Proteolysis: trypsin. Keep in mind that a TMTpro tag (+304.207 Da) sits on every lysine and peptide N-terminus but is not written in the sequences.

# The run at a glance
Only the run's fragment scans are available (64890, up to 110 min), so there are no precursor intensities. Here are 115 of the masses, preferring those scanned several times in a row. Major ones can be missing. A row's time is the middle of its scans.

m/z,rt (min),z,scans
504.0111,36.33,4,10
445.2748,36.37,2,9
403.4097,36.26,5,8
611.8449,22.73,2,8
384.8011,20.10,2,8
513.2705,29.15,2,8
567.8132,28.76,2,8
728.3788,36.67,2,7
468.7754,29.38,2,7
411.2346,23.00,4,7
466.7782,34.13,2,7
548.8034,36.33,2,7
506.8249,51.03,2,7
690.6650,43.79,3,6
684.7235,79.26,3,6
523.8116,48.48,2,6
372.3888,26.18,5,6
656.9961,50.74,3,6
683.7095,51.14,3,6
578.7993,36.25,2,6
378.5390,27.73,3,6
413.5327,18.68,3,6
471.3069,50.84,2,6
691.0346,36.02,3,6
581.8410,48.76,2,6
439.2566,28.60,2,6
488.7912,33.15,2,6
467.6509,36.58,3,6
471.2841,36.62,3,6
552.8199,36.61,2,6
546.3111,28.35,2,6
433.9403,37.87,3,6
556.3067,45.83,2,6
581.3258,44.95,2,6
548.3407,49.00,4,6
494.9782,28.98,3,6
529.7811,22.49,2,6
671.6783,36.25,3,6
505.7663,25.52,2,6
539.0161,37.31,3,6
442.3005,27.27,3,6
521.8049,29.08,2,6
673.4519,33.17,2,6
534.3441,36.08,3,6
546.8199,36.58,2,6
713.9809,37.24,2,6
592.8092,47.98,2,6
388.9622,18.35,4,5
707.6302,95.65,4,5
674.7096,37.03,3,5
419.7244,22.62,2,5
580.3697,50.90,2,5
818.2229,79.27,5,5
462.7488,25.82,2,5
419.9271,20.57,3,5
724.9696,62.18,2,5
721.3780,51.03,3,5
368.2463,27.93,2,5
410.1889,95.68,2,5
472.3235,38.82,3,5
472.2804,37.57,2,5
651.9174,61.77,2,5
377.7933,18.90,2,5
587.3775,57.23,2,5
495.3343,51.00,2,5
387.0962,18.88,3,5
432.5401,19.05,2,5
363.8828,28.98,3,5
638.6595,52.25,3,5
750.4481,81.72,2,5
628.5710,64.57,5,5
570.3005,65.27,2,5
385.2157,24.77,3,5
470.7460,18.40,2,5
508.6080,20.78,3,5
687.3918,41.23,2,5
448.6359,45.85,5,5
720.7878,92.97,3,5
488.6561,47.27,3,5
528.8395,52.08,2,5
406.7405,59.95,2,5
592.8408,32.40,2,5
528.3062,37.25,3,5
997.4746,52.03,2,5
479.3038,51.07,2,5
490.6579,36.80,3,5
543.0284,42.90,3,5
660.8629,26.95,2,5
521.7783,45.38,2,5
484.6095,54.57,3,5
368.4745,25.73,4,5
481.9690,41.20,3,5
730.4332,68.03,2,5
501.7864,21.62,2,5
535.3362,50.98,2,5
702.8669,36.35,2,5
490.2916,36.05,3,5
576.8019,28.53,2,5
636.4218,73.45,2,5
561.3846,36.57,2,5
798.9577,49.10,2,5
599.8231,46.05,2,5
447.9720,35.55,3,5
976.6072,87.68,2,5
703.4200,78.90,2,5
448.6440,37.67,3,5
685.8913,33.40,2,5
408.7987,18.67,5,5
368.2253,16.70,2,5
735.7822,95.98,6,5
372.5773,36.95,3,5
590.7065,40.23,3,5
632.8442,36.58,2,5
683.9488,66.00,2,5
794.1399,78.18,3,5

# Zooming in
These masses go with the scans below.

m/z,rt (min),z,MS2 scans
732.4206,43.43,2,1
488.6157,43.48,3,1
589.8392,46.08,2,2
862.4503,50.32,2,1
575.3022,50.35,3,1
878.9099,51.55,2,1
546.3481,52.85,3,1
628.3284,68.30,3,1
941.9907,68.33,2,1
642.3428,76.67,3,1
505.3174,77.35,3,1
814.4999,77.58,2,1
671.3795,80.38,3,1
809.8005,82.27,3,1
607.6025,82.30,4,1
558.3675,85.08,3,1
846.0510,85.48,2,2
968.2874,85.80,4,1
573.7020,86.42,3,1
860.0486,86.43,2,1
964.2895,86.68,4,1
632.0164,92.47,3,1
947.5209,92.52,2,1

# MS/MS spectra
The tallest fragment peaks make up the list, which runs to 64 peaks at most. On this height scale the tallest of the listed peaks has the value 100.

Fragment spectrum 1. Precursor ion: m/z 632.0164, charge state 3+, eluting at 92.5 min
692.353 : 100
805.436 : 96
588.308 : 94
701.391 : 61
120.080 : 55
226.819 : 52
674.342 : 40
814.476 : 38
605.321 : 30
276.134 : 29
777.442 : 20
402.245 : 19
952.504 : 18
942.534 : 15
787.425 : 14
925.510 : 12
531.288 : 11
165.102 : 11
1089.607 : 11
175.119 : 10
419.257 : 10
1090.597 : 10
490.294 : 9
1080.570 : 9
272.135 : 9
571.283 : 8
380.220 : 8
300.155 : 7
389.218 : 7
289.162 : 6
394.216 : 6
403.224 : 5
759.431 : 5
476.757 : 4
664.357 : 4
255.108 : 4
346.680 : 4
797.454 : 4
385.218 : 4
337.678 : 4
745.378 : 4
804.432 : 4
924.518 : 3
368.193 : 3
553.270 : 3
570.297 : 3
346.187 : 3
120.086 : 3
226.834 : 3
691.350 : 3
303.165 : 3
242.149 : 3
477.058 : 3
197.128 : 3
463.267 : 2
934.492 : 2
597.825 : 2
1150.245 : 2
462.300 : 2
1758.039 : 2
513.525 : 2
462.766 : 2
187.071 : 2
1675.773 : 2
Peptide matches:
- NADSIFQLLGELNR [99%]
Annotation: y1 at 175.119; y2 at 289.162; y3 at 402.245; y4 at 531.288; y5 at 588.308; y6 at 701.391; y7 at 814.476; y8 at 942.534; y9 at 1089.607; b1 at 419.257; b2 at 490.294; b3 at 605.321; b4 at 692.353; b5 at 805.436; b6 at 952.504; b7 at 1080.570; y2-NH3 at 272.135; y3-NH3 at 385.218; y5-H2O at 570.297; y5-NH3 at 571.283; y7-NH3 at 797.454; y8-H2O at 924.518; y8-NH3 at 925.510; y8-H2O++ at 462.766; b4-H2O at 674.342; b5-H2O at 787.425; b6-H2O at 934.492; a2 at 462.300; a4 at 664.357; a5 at 777.442; AD internal at 187.071; QL internal at 242.149; FQ internal at 276.134; LGE internal at 300.155; IFQ internal at 389.218; F immonium at 120.080; y8-H2O++ isotope at 463.267

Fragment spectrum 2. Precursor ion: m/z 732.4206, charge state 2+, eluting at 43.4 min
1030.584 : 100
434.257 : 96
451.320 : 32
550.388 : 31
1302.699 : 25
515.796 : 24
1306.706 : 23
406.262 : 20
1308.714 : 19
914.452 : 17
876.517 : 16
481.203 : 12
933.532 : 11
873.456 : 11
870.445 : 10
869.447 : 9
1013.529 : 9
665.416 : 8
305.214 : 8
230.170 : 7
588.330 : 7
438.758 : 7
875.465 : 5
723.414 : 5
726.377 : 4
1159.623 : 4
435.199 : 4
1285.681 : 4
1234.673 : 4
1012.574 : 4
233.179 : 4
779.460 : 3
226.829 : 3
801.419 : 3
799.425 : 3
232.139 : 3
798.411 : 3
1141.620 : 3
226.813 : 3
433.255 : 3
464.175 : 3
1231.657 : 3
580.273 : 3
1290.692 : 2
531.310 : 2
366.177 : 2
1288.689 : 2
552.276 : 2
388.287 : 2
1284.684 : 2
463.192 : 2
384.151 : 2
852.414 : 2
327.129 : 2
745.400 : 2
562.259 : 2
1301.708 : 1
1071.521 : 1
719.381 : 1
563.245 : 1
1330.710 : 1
Peptide matches:
- EPGPNDVK [99%]
Annotation: y1 at 451.320; y2 at 550.388; y3 at 665.416; y4 at 779.460; y5 at 876.517; y5++ at 438.758; y6 at 933.532; y7 at 1030.584; y7++ at 515.796; b1 at 434.257; b2 at 531.310; b3 at 588.330; b5 at 799.425; b6 at 914.452; b7 at 1013.529; y7-H2O at 1012.574; a1 at 406.262; precursor-H2O++ at 723.414; PND internal at 327.129; PGPN internal at 366.177; GPND internal at 384.151; PGPND internal at 481.203; PGPNDV internal at 580.273; tag ion at 305.214

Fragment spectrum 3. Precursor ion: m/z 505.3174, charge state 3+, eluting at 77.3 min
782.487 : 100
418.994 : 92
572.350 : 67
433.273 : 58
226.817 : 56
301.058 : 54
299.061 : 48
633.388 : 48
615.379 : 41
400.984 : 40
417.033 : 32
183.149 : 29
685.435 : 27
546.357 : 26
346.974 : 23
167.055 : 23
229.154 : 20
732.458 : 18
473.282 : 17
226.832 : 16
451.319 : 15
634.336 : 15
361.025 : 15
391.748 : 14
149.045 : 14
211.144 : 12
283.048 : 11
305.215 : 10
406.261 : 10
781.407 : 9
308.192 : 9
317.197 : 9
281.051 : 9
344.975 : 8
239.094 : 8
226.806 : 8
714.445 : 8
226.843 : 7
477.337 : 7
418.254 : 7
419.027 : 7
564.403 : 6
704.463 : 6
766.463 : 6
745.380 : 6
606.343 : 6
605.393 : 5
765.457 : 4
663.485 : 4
Peptide matches:
- QLSVPIVQLGR [99%]
Annotation: y4 at 473.282; y5 at 572.350; y6 at 685.435; y7 at 782.487; y7++ at 391.748; b1 at 433.273; b2 at 546.357; b3 at 633.388; b4 at 732.458; y7-NH3 at 765.457; b3-H2O at 615.379; b4-H2O at 714.445; a3 at 605.393; a4 at 704.463; tag ion at 305.215

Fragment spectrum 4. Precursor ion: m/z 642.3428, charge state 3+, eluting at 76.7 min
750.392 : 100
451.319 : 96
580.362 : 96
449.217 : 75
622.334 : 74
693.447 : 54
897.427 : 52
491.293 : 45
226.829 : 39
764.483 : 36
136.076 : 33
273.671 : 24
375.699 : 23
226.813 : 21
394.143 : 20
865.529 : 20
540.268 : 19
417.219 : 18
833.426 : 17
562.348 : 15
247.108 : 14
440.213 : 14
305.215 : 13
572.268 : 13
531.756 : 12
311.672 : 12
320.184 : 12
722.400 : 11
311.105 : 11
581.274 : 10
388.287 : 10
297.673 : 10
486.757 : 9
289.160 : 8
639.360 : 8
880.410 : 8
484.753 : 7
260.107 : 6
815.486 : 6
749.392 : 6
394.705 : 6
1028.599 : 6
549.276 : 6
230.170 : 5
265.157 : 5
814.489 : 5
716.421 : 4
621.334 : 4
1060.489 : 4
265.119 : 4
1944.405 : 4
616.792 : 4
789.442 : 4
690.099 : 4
Peptide matches:
- WMQM(+15.99)YTALEK [99%]
Annotation: y1 at 451.319; y2 at 580.362; y3 at 693.447; y4 at 764.483; y5 at 865.529; y6 at 1028.599; b1 at 491.293; b2 at 622.334; b3 at 750.392; b4 at 897.427; b5 at 1060.489; y2-H2O at 562.348; b4-CH4SO at 833.426; a3 at 722.400; YT-H2O internal at 247.108; MQ internal at 260.107; YT internal at 265.119; M(+15.99)Y internal at 311.105; Y immonium at 136.076; tag ion at 305.215

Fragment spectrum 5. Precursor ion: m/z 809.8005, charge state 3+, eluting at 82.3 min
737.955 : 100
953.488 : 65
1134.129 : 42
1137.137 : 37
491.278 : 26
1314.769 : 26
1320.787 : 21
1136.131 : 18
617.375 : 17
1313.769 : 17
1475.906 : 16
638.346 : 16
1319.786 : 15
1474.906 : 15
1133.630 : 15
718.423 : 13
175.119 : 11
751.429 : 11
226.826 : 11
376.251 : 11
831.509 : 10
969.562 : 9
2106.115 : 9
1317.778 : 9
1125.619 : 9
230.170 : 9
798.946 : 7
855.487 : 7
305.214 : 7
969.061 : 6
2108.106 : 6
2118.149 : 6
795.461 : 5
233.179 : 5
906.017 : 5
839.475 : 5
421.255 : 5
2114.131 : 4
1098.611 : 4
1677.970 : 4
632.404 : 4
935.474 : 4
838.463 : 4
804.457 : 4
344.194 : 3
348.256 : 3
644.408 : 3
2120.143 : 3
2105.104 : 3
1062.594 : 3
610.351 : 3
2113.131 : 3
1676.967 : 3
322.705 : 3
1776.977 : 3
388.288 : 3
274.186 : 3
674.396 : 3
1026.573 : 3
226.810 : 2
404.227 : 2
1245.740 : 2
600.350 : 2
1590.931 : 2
Peptide matches:
- ADFLSDPNKITPVFVR [99%]
Annotation: y1 at 175.119; y2 at 274.186; y3 at 421.255; y5 at 617.375; y6 at 718.423; y7 at 831.509; y8++ at 632.404; y10 at 1474.906; y10++ at 737.955; y12 at 1676.967; y14++ at 969.061; y15++ at 1026.573; b1 at 376.251; b2 at 491.278; b3 at 638.346; b4 at 751.429; b5 at 838.463; b6 at 953.488; b9++ at 798.946; b10++ at 855.487; b11++ at 906.017; y3-NH3 at 404.227; y5-NH3 at 600.350; b6-H2O at 935.474; a1 at 348.256; a3 at 610.351; PVF internal at 344.194; PNK internal at 644.408; tag ion at 305.214; y14++ isotope at 969.562; y10 isotope at 1475.906; y12 isotope at 1677.970

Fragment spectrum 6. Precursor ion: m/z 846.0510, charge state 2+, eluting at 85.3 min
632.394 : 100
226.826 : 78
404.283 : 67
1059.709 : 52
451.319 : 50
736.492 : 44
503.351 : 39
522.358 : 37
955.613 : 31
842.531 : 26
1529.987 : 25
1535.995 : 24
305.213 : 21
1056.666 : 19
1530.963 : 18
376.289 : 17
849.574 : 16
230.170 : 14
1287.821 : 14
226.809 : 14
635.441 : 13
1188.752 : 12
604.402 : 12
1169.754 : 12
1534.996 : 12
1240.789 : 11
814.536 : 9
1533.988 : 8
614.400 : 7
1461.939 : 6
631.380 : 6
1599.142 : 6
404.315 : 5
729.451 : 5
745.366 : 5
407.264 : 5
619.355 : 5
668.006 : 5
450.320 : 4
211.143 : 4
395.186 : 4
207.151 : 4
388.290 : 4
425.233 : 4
Peptide matches:
- VVEPLITLAK [99%]
Annotation: y1 at 451.319; y2 at 522.358; y3 at 635.441; y4 at 736.492; y5 at 849.574; y7 at 1059.709; y8 at 1188.752; y9 at 1287.821; b1 at 404.283; b2 at 503.351; b3 at 632.394; b4 at 729.451; b5 at 842.531; b6 at 955.613; b7 at 1056.666; b8 at 1169.754; b9 at 1240.789; a1 at 376.289; a3 at 604.402; a5 at 814.536; PL internal at 211.143; tag ion at 305.213

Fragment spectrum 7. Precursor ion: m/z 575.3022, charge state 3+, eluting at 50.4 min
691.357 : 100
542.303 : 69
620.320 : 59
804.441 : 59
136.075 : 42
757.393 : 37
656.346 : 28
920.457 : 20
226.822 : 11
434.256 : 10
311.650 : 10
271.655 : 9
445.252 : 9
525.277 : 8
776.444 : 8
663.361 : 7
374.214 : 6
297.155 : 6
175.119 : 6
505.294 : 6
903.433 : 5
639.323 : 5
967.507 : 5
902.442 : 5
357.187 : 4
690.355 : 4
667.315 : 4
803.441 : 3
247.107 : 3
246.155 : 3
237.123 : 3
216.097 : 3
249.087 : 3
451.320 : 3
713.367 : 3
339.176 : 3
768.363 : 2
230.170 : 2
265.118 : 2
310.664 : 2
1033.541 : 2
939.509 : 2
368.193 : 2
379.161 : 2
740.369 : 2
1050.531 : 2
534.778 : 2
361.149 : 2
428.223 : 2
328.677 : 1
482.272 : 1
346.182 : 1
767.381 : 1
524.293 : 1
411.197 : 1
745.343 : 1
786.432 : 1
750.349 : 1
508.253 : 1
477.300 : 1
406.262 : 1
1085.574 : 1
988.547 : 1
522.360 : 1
Peptide matches:
- EADALYTNPAQAR [99%]
Annotation: y1 at 175.119; y2 at 246.155; y3 at 374.214; y4 at 445.252; y5 at 542.303; y5++ at 271.655; y6 at 656.346; y6++ at 328.677; y7 at 757.393; y8 at 920.457; y9 at 1033.541; b1 at 434.256; b2 at 505.294; b3 at 620.320; b4 at 691.357; b5 at 804.441; b6 at 967.507; y3-NH3 at 357.187; y4-NH3 at 428.223; y5-NH3 at 525.277; y6-NH3 at 639.323; y7-NH3 at 740.369; y8-H2O at 902.442; y8-NH3 at 903.433; b5-H2O at 786.432; b7-H2O at 1050.531; a1 at 406.262; a2 at 477.300; a4 at 663.361; a5 at 776.444; a6 at 939.509; TN internal at 216.097; YT-CO internal at 237.123; YT-H2O internal at 247.107; YT internal at 265.118; PAQ internal at 297.155; YTN-H2O internal at 361.149; PAQA internal at 368.193; YTN internal at 379.161; NPAQ internal at 411.197; Y immonium at 136.075

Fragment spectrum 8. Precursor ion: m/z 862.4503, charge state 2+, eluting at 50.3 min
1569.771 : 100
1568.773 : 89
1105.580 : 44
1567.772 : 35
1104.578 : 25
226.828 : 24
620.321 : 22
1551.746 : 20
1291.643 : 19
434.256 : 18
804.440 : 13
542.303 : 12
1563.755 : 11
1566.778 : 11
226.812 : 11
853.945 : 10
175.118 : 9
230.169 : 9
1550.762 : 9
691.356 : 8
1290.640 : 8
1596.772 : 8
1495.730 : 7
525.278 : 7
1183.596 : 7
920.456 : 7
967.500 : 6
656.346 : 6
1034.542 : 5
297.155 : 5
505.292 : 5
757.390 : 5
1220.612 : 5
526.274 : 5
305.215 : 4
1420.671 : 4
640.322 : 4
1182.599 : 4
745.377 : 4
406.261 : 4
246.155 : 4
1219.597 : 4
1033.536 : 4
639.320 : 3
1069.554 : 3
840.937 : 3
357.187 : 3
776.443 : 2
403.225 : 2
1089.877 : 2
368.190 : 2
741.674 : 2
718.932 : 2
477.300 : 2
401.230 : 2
The same neutral mass as scan 7, at another charge and at about the same time. Recurring here: that scan's b6, y1, y2, y5, y6, y7, y8 and y9.
Peptide matches:
- EADALYTNPAQAR [99%]
Annotation: y1 at 175.118; y2 at 246.155; y5 at 542.303; y6 at 656.346; y7 at 757.390; y8 at 920.456; y9 at 1033.536; y10 at 1104.578; y11 at 1219.597; y12 at 1290.640; b1 at 434.256; b2 at 505.292; b3 at 620.321; b4 at 691.356; b5 at 804.440; b6 at 967.500; b8 at 1182.599; y3-NH3 at 357.187; y5-NH3 at 525.278; y6-NH3 at 639.320; a1 at 406.261; a2 at 477.300; a5 at 776.443; PAQ internal at 297.155; PAQA internal at 368.190; tag ion at 305.215

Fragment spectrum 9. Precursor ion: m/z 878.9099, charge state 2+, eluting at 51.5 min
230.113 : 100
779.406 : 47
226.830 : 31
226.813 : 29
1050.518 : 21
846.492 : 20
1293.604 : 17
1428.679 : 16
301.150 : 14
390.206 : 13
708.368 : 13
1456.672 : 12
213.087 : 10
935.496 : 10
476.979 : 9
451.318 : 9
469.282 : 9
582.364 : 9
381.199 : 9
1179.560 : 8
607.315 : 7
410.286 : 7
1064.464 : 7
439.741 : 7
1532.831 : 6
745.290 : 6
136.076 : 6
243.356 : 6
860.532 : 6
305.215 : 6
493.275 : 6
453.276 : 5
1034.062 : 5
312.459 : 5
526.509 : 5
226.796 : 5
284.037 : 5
Peptide matches:
- GMNTAVGDEGGYAPN [99%]
Annotation: y2 at 230.113; y3 at 301.150; b2 at 493.275; b3 at 607.315; b4 at 708.368; b5 at 779.406; b7 at 935.496; b8 at 1050.518; b9 at 1179.560; b11 at 1293.604; b12 at 1456.672; y2-NH3 at 213.087; a12 at 1428.679; Y immonium at 136.076; tag ion at 305.215

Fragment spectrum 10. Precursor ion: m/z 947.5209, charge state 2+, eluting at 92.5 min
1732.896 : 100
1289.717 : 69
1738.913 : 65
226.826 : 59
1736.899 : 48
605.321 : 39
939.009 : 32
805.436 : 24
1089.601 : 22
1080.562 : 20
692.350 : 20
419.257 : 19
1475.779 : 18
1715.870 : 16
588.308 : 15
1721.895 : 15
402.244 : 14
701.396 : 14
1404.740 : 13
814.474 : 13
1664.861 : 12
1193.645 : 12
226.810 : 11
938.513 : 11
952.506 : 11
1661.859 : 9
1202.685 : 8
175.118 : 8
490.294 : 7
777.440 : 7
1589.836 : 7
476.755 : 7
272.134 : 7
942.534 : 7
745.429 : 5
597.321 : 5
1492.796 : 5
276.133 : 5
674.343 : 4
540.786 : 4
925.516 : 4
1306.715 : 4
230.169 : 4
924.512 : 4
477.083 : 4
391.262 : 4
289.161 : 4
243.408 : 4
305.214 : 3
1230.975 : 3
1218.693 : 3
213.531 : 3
The same neutral mass as scan 1, in a different charge state and at about the same time. Recurring here: that scan's y1, y2, y3, y5, y6, y7, y8 and y9.
Peptide matches:
- NADSIFQLLGELNR [99%]
Annotation: y1 at 175.118; y2 at 289.161; y3 at 402.244; y5 at 588.308; y6 at 701.396; y7 at 814.474; y8 at 942.534; y9 at 1089.601; y10 at 1202.685; y11 at 1289.717; y12 at 1404.740; y13 at 1475.779; b1 at 419.257; b2 at 490.294; b3 at 605.321; b4 at 692.350; b5 at 805.436; b6 at 952.506; b7 at 1080.562; b8 at 1193.645; b11 at 1492.796; y2-NH3 at 272.134; y8-NH3 at 925.516; b4-H2O at 674.343; a1 at 391.262; a5 at 777.440; a6 at 924.512; precursor-H2O++ at 938.513; precursor-NH3++ at 939.009; FQ internal at 276.133; tag ion at 305.214

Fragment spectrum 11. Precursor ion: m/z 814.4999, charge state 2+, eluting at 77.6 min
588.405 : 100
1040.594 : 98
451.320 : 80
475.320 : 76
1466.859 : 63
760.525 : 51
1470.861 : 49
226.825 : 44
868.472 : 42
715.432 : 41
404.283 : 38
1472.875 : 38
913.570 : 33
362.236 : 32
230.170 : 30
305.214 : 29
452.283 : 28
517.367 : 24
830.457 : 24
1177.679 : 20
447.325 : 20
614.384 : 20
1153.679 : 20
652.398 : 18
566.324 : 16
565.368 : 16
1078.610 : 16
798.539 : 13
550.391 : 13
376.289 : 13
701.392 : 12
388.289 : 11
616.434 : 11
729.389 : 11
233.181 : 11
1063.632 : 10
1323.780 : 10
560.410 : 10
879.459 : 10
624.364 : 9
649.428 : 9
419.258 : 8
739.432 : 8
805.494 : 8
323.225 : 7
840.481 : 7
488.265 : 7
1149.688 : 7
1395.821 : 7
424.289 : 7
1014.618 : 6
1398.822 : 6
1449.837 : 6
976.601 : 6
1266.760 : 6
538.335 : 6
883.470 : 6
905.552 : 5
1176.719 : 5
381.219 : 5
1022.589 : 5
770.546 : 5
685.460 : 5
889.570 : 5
Peptide matches:
- GILPIDTYK [99%]
Annotation: y1 at 451.320; y2 at 614.384; y3 at 715.432; y4 at 830.457; y6 at 1040.594; y7 at 1153.679; y8 at 1266.760; b1 at 362.236; b2 at 475.320; b3 at 588.405; b4 at 685.460; b5 at 798.539; b6 at 913.570; b7 at 1014.618; b8 at 1177.679; y6-H2O at 1022.589; a2 at 447.325; a3 at 560.410; a5 at 770.546; a8 at 1149.688; precursor-H2O++ at 805.494; tag ion at 305.214

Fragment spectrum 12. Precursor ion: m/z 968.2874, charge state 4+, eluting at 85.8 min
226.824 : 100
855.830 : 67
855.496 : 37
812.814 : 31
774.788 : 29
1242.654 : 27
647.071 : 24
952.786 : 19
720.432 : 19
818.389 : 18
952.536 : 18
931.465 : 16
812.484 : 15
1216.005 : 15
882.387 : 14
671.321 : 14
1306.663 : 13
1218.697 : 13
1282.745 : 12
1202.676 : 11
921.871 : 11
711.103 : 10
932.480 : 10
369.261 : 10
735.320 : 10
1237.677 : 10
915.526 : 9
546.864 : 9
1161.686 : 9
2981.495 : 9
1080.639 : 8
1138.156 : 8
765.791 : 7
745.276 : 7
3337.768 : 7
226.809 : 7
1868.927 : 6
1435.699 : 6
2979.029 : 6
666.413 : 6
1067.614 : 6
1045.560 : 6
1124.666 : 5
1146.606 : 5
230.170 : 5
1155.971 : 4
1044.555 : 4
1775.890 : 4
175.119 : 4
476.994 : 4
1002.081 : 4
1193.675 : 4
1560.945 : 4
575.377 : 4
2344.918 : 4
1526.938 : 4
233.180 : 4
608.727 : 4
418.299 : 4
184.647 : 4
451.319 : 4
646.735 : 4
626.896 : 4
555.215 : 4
Peptide matches:
- KLLEGELKDGYYLEPTILFGQNNM(+15.99)R [99%]
Annotation: y1 at 175.119; y6 at 735.320; y7 at 882.387; y11 at 1306.663; y12 at 1435.699; b1++ at 369.261; b4++ at 546.864; b5++ at 575.377; b8+++ at 608.727; b9+++ at 647.071; b11+++ at 720.432; b12++ at 1161.686; b12+++ at 774.788; b13+++ at 812.484; b14++ at 1282.745; b14+++ at 855.496; y6-CH4SO at 671.321; y7-CH4SO at 818.389; y9-CH4SO at 1044.555; y11-CH4SO at 1242.654; b13+++ isotope at 812.814; b14+++ isotope at 855.830; y9-CH4SO isotope at 1045.560

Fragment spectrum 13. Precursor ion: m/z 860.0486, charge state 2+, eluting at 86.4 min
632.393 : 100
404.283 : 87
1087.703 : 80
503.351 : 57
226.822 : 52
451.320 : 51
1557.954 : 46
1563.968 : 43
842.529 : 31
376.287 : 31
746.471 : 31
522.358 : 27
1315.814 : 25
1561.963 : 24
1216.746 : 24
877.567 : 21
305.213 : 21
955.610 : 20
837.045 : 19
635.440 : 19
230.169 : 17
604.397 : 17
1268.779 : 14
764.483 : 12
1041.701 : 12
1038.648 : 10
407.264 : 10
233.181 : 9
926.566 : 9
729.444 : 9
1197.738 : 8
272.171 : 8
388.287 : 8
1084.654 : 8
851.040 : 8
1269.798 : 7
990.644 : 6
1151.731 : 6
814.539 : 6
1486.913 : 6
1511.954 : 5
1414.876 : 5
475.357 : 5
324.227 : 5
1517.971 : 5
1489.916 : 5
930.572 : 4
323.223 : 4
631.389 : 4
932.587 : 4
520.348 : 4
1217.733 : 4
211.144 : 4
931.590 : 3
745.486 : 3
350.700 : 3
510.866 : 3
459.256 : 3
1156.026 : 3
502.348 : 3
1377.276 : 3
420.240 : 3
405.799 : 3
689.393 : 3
Relative to scan 6, this peptide measures about 28.00 Da heavier. Shared peaks include scan 6's b2, b3, b4, b5, b6, y1, y2 and y3. Shifted by that mass: scan 6's b7 to 1084.654, b8 to 1197.738, b9 to 1268.779, y4 to 764.483, y5 to 877.567.
Peptide matches:
- VVEPLIT(+27.99)LAK [90%]
Annotation: y1 at 451.320; y2 at 522.358; y3 at 635.440; y4 at 764.483; y5 at 877.567; y6 at 990.644; y7 at 1087.703; y8 at 1216.746; y9 at 1315.814; b1 at 404.283; b2 at 503.351; b3 at 632.393; b4 at 729.444; b5 at 842.529; b6 at 955.610; b7 at 1084.654; b8 at 1197.738; b9 at 1268.779; y4-H2O at 746.471; a1 at 376.287; a2 at 475.357; a3 at 604.397; a5 at 814.539; precursor-H2O++ at 851.040; PL internal at 211.144; PLI internal at 324.227; tag ion at 305.213

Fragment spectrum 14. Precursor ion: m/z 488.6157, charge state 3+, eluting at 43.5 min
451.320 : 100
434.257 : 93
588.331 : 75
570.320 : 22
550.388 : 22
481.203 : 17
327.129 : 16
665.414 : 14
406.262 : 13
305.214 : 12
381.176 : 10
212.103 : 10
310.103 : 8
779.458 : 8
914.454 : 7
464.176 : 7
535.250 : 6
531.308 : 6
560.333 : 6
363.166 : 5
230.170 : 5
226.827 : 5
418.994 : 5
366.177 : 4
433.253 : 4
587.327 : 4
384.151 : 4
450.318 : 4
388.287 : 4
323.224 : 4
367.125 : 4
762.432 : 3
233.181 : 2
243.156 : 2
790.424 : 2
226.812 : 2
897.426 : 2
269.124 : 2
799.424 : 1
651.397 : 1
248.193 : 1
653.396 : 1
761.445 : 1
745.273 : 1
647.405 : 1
The same neutral mass as scan 2, at another charge and at about the same time. Shared peaks include scan 2's b2, b3, b5, b6, y1, y2, y3 and y4.
Peptide matches:
- EPGPNDVK [99%]
Annotation: y1 at 451.320; y2 at 550.388; y3 at 665.414; y4 at 779.458; b1 at 434.257; b2 at 531.308; b3 at 588.331; b5 at 799.424; b6 at 914.454; y3-H2O at 647.405; y4-H2O at 761.445; y4-NH3 at 762.432; b3-H2O at 570.320; b6-NH3 at 897.426; a1 at 406.262; a3 at 560.333; PN internal at 212.103; GPN internal at 269.124; PND internal at 327.129; PGPN internal at 366.177; GPND internal at 384.151; PGPND internal at 481.203; tag ion at 305.214

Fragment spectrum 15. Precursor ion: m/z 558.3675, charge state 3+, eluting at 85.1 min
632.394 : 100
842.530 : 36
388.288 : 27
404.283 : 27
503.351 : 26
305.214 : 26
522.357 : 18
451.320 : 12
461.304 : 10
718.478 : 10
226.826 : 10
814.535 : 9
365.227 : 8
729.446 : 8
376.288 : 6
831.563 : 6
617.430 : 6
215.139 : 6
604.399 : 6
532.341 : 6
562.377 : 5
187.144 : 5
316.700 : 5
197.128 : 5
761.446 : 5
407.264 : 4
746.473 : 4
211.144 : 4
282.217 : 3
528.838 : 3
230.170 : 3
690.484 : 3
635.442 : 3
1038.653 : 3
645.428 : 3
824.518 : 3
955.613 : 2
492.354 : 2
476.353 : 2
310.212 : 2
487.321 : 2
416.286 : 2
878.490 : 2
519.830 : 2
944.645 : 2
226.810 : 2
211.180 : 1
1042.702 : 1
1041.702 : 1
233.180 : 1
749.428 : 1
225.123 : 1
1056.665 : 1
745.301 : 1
Against scan 6, this peptide measures about 18.01 Da lighter. Shared peaks include that scan's b2, b3, b4, b5, b6, y1, y2 and y3. Shifted by that mass: scan 6's b7 to 1038.653, y4 to 718.478, y5 to 831.563, y7 to 1041.702.
Peptide matches:
- VVEPLIT(-18.01)LAK [85%]
- something unlisted [15%]
Annotation: y1 at 451.320; y2 at 522.357; y3 at 635.442; y4 at 718.478; y5 at 831.563; y5++ at 416.286; y6 at 944.645; y7 at 1041.702; b1 at 404.283; b2 at 503.351; b3 at 632.394; b4 at 729.446; b5 at 842.530; b6 at 955.613; b7 at 1038.653; y3-H2O at 617.430; y5-NH3 at 814.535; b5-H2O at 824.518; a1 at 376.288; a3 at 604.399; IT(-18.01) internal at 197.128; PL internal at 211.144; LIT(-18.01) internal at 310.212; PLIT(-18.01) internal at 407.264; tag ion at 305.214; y7 isotope at 1042.702

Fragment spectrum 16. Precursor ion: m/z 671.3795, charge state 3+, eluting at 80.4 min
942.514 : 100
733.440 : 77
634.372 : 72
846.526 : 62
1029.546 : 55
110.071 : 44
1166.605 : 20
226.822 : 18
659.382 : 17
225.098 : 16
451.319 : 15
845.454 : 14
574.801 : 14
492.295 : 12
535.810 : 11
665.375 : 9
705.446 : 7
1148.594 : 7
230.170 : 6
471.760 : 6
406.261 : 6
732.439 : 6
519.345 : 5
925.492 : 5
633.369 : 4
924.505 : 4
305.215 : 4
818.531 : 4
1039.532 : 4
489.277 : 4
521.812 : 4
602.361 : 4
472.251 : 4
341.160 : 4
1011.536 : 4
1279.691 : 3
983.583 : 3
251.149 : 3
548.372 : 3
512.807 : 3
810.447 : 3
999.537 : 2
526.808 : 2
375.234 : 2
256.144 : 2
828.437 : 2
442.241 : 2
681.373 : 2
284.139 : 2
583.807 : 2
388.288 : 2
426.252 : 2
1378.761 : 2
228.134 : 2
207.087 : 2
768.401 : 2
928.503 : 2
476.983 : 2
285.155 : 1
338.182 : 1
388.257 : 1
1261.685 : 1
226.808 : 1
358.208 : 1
Peptide matches:
- TIDVIHSPWGINLSR [80%]
- TIDVLHSPWGINLSR [20%]
Annotation, assuming the first: y3 at 375.234; y4 at 489.277; y5 at 602.361; y6 at 659.382; y7 at 845.454; y8 at 942.514; y8++ at 471.760; y9 at 1029.546; y10 at 1166.605; y10++ at 583.807; y11 at 1279.691; y12 at 1378.761; b1 at 406.261; b2 at 519.345; b3 at 634.372; b4 at 733.440; b5 at 846.526; b6 at 983.583; b6++ at 492.295; b7++ at 535.810; y3-NH3 at 358.208; y4-NH3 at 472.251; y7-NH3 at 828.437; y8-H2O at 924.505; y8-NH3 at 925.492; y9-H2O at 1011.536; y10-H2O at 1148.594; y10-H2O++ at 574.801; y11-H2O at 1261.685; y12-NH3++ at 681.373; b7-H2O++ at 526.808; b12-H2O++ at 810.447; a4 at 705.446; a5 at 818.531; precursor-H2O+++ at 665.375; HS-H2O internal at 207.087; HS internal at 225.098; IN internal at 228.134; IH internal at 251.149; PW-CO internal at 256.144; PW internal at 284.139; GIN internal at 285.155; IHS internal at 338.182; PWG internal at 341.160; H immonium at 110.071; tag ion at 305.215

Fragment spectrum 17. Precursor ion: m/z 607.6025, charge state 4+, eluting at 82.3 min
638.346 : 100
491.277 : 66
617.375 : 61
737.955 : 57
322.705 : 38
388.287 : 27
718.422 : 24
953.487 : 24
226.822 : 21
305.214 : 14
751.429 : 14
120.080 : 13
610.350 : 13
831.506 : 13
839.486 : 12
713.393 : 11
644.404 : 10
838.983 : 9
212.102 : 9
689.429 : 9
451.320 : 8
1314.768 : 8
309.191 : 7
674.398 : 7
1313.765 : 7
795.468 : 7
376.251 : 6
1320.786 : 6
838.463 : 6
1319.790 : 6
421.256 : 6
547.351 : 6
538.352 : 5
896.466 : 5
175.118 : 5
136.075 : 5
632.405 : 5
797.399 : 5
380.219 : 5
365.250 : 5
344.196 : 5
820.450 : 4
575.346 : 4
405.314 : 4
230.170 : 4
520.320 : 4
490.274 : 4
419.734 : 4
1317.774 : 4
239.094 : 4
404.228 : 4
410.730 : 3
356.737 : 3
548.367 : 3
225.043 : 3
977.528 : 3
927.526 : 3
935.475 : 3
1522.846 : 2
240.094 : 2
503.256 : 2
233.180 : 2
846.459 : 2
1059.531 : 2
Same neutral mass as scan 5, at another charge and at about the same time. The peaks in common include that scan's b6, y1, y3, y5, y6, y7, y8++ and y10++.
Peptide matches:
- ADFLSDPNKITPVFVR [99%]
Annotation: y1 at 175.118; y3 at 421.256; y4 at 520.320; y5 at 617.375; y5++ at 309.191; y6 at 718.422; y7 at 831.506; y8++ at 632.405; y9++ at 689.429; y10++ at 737.955; y11++ at 795.468; y12++ at 838.983; b1 at 376.251; b2 at 491.277; b3 at 638.346; b4 at 751.429; b5 at 838.463; b6 at 953.487; y3-NH3 at 404.228; b5-H2O at 820.450; b6-H2O at 935.475; a3 at 610.350; PN internal at 212.102; PVF internal at 344.196; NK internal at 547.351; PNK internal at 644.404; F immonium at 120.080; tag ion at 305.214; y12++ isotope at 839.486

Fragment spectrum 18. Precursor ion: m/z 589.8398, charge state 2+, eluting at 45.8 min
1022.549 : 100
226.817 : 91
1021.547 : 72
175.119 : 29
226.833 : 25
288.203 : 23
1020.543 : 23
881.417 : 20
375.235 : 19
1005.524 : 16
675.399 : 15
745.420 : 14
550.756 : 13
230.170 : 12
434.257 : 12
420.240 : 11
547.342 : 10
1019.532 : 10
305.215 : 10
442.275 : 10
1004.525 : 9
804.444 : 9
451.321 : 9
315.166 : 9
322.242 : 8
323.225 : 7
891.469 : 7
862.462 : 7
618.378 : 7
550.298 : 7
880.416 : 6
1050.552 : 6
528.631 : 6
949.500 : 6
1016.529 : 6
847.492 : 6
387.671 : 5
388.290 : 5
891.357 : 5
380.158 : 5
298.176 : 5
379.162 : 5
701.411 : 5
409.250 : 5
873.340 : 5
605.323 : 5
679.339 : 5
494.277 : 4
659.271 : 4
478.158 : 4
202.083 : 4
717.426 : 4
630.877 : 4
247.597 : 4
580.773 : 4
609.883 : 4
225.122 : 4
Peptide matches:
- EIQESLR [90%]
Annotation: y1 at 175.119; y2 at 288.203; y3 at 375.235; y6 at 745.420; b1 at 434.257; b2 at 547.342; b3 at 675.399; b4 at 804.444; b5 at 891.469; tag ion at 305.215

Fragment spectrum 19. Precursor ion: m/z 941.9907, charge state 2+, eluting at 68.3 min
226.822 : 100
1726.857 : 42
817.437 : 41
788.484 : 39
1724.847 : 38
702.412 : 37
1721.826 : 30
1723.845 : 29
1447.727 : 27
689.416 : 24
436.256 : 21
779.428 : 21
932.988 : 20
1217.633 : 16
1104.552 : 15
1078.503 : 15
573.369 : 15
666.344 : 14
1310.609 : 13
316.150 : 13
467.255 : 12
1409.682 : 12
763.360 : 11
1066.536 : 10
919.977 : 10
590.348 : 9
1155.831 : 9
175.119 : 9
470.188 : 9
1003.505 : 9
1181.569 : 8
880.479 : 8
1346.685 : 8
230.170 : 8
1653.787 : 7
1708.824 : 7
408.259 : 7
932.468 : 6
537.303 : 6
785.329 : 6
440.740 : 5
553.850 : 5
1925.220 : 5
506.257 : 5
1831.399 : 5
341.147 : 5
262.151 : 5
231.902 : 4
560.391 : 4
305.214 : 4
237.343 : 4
Peptide matches:
- MTELTADDEVIVSR [99%]
Annotation: y1 at 175.119; y2 at 262.151; y5 at 573.369; y6 at 702.412; y7 at 817.437; y8 at 932.468; y9 at 1003.505; y10 at 1104.552; y11 at 1217.633; y12 at 1346.685; y13 at 1447.727; b1 at 436.256; b2 at 537.303; b3 at 666.344; b4 at 779.428; b5 at 880.479; b7 at 1066.536; b8 at 1181.569; b9 at 1310.609; b10 at 1409.682; a1 at 408.259; precursor-H2O++ at 932.988; tag ion at 305.214

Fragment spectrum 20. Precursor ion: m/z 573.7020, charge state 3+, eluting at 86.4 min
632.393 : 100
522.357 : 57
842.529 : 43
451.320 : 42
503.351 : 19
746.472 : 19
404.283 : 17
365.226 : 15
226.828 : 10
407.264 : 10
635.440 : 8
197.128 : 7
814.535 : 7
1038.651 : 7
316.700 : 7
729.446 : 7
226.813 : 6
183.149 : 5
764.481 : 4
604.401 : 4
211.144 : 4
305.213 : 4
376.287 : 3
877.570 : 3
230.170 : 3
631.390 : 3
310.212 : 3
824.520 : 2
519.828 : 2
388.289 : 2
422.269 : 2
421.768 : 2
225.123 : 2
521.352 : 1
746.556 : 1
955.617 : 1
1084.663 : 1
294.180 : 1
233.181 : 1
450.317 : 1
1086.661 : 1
The same neutral mass as scan 13, at another charge and at about the same time. Recurring here: that scan's b5, b6, b7, y1, y2, y3, y4 and y5.
Peptide matches:
- VVEPLIT(+27.99)LAK [90%]
Annotation: y1 at 451.320; y2 at 522.357; y3 at 635.440; y4 at 764.481; y5 at 877.570; b1 at 404.283; b2 at 503.351; b3 at 632.393; b4 at 729.446; b5 at 842.529; b6 at 955.617; b7 at 1084.663; y4-H2O at 746.472; b5-H2O at 824.520; a1 at 376.287; a3 at 604.401; a5 at 814.535; PL-CO internal at 183.149; PL internal at 211.144; tag ion at 305.213

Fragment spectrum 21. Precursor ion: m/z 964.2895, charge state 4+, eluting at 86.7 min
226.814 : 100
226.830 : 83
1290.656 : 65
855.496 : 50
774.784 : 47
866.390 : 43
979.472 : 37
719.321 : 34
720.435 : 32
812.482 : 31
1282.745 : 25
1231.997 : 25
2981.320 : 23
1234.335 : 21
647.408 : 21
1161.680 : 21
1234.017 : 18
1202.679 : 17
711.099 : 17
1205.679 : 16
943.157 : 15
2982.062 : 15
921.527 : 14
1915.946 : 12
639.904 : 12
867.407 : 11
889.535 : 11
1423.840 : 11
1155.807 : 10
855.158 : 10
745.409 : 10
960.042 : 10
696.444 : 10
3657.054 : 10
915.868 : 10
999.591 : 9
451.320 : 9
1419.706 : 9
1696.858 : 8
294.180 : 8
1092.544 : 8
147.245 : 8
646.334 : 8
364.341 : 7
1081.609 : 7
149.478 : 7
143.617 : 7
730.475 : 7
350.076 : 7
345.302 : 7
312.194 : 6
Relative to scan 12, the neutral mass is about 15.99 Da lighter. Recurring here: that scan's b11+++, b12++, b12+++, b13+++, b14++ and b14+++. Moved by the same mass: that scan's y6 to 719.321, y7 to 866.390, y11 to 1290.656, y12 to 1419.706.
Peptide matches:
- KLLEGELKDGYYLEPTILFGQNNMR [90%]
Annotation: y6 at 719.321; y7 at 866.390; y8 at 979.472; y9 at 1092.544; y11 at 1290.656; y12 at 1419.706; y16 at 1915.946; b6++ at 639.904; b7++ at 696.444; b11+++ at 720.435; b12++ at 1161.680; b12+++ at 774.784; b13+++ at 812.482; b14++ at 1282.745; b14+++ at 855.496; b16+++ at 921.527; precursor-NH3++++ at 960.042

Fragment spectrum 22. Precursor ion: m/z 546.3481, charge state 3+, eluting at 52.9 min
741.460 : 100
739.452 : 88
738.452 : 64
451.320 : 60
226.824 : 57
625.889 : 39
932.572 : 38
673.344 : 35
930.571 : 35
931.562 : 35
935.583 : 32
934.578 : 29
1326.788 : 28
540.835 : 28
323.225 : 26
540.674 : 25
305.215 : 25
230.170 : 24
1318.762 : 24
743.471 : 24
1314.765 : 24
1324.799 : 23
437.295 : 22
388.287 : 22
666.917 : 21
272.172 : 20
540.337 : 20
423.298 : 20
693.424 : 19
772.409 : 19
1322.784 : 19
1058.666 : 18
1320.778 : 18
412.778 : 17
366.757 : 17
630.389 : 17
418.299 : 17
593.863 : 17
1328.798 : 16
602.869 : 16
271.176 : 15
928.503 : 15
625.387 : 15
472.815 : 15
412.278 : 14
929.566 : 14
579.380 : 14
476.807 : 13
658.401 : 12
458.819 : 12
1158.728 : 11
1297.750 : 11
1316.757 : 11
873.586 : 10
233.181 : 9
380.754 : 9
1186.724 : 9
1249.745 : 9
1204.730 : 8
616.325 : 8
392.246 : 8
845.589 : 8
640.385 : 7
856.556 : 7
Peptide matches:
- RVSLLANQK [95%]
Annotation: y1 at 451.320; y2 at 579.380; y3 at 693.424; b4++ at 380.754; b5 at 873.586; b5++ at 437.295; b6++ at 472.815; b7 at 1058.666; b8 at 1186.724; b8++ at 593.863; y8-H2O at 1158.728; b3-NH3 at 630.389; b4-NH3 at 743.471; b5-NH3 at 856.556; a5 at 845.589; precursor-NH3+++ at 540.674; tag ion at 305.215

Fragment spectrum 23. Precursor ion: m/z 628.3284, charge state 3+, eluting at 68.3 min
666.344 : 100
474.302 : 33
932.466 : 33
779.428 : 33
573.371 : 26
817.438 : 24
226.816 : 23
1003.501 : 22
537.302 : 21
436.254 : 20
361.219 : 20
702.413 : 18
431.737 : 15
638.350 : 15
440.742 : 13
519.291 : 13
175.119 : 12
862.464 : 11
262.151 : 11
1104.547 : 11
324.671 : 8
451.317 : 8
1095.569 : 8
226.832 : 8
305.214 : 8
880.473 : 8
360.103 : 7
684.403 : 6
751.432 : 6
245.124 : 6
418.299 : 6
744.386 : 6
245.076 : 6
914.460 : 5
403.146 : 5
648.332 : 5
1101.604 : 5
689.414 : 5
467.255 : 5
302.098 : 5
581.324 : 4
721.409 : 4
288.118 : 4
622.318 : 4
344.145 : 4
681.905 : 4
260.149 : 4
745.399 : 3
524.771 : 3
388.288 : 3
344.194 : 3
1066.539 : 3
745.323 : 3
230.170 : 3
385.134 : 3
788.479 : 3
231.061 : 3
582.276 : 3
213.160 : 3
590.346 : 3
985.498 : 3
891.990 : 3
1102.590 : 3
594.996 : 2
Same neutral mass as scan 19, in a different charge state and at about the same time. Shared peaks include that scan's y1, y2, y5, y6, y7, y8, y9 and y10.
Peptide matches:
- MTELTADDEVIVSR [99%]
Annotation: y1 at 175.119; y2 at 262.151; y3 at 361.219; y4 at 474.302; y5 at 573.371; y6 at 702.413; y7 at 817.438; y8 at 932.466; y9 at 1003.501; y10 at 1104.547; b1 at 436.254; b2 at 537.302; b3 at 666.344; b4 at 779.428; b5 at 880.473; b7 at 1066.539; y2-NH3 at 245.124; y3-NH3 at 344.194; y6-H2O at 684.403; y8-H2O at 914.460; y9-H2O at 985.498; b2-H2O at 519.291; b3-H2O at 648.332; b5-H2O at 862.464; a3 at 638.350; a4 at 751.432; VI internal at 213.160; DD internal at 231.061; DE internal at 245.076; TAD internal at 288.118; ADD internal at 302.098; DEV internal at 344.145; DDE internal at 360.103; TADD internal at 403.146; tag ion at 305.214

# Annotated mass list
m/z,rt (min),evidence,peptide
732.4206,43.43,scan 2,EPGPNDVK
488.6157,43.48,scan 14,EPGPNDVK
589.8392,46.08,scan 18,EIQESLR
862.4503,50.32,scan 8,EADALYTNPAQAR
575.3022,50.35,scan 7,EADALYTNPAQAR
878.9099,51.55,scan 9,GMNTAVGDEGGYAPN
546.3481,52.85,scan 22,RVSLLANQK
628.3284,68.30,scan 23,MTELTADDEVIVSR
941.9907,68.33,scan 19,MTELTADDEVIVSR
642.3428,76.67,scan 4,WMQM(+15.99)YTALEK
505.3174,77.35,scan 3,QLSVPIVQLGR
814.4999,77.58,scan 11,GILPIDTYK
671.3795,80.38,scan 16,TIDVIHSPWGINLSR (I or L uncertain)
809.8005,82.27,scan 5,ADFLSDPNKITPVFVR
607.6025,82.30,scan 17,ADFLSDPNKITPVFVR
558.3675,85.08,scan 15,VVEPLIT(-18.01)LAK
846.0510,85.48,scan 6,VVEPLITLAK
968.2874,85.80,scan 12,KLLEGELKDGYYLEPTILFGQNNM(+15.99)R
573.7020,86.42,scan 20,VVEPLIT(+27.99)LAK
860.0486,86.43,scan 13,VVEPLIT(+27.99)LAK
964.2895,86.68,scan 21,KLLEGELKDGYYLEPTILFGQNNMR
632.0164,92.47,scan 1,NADSIFQLLGELNR
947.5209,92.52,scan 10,NADSIFQLLGELNR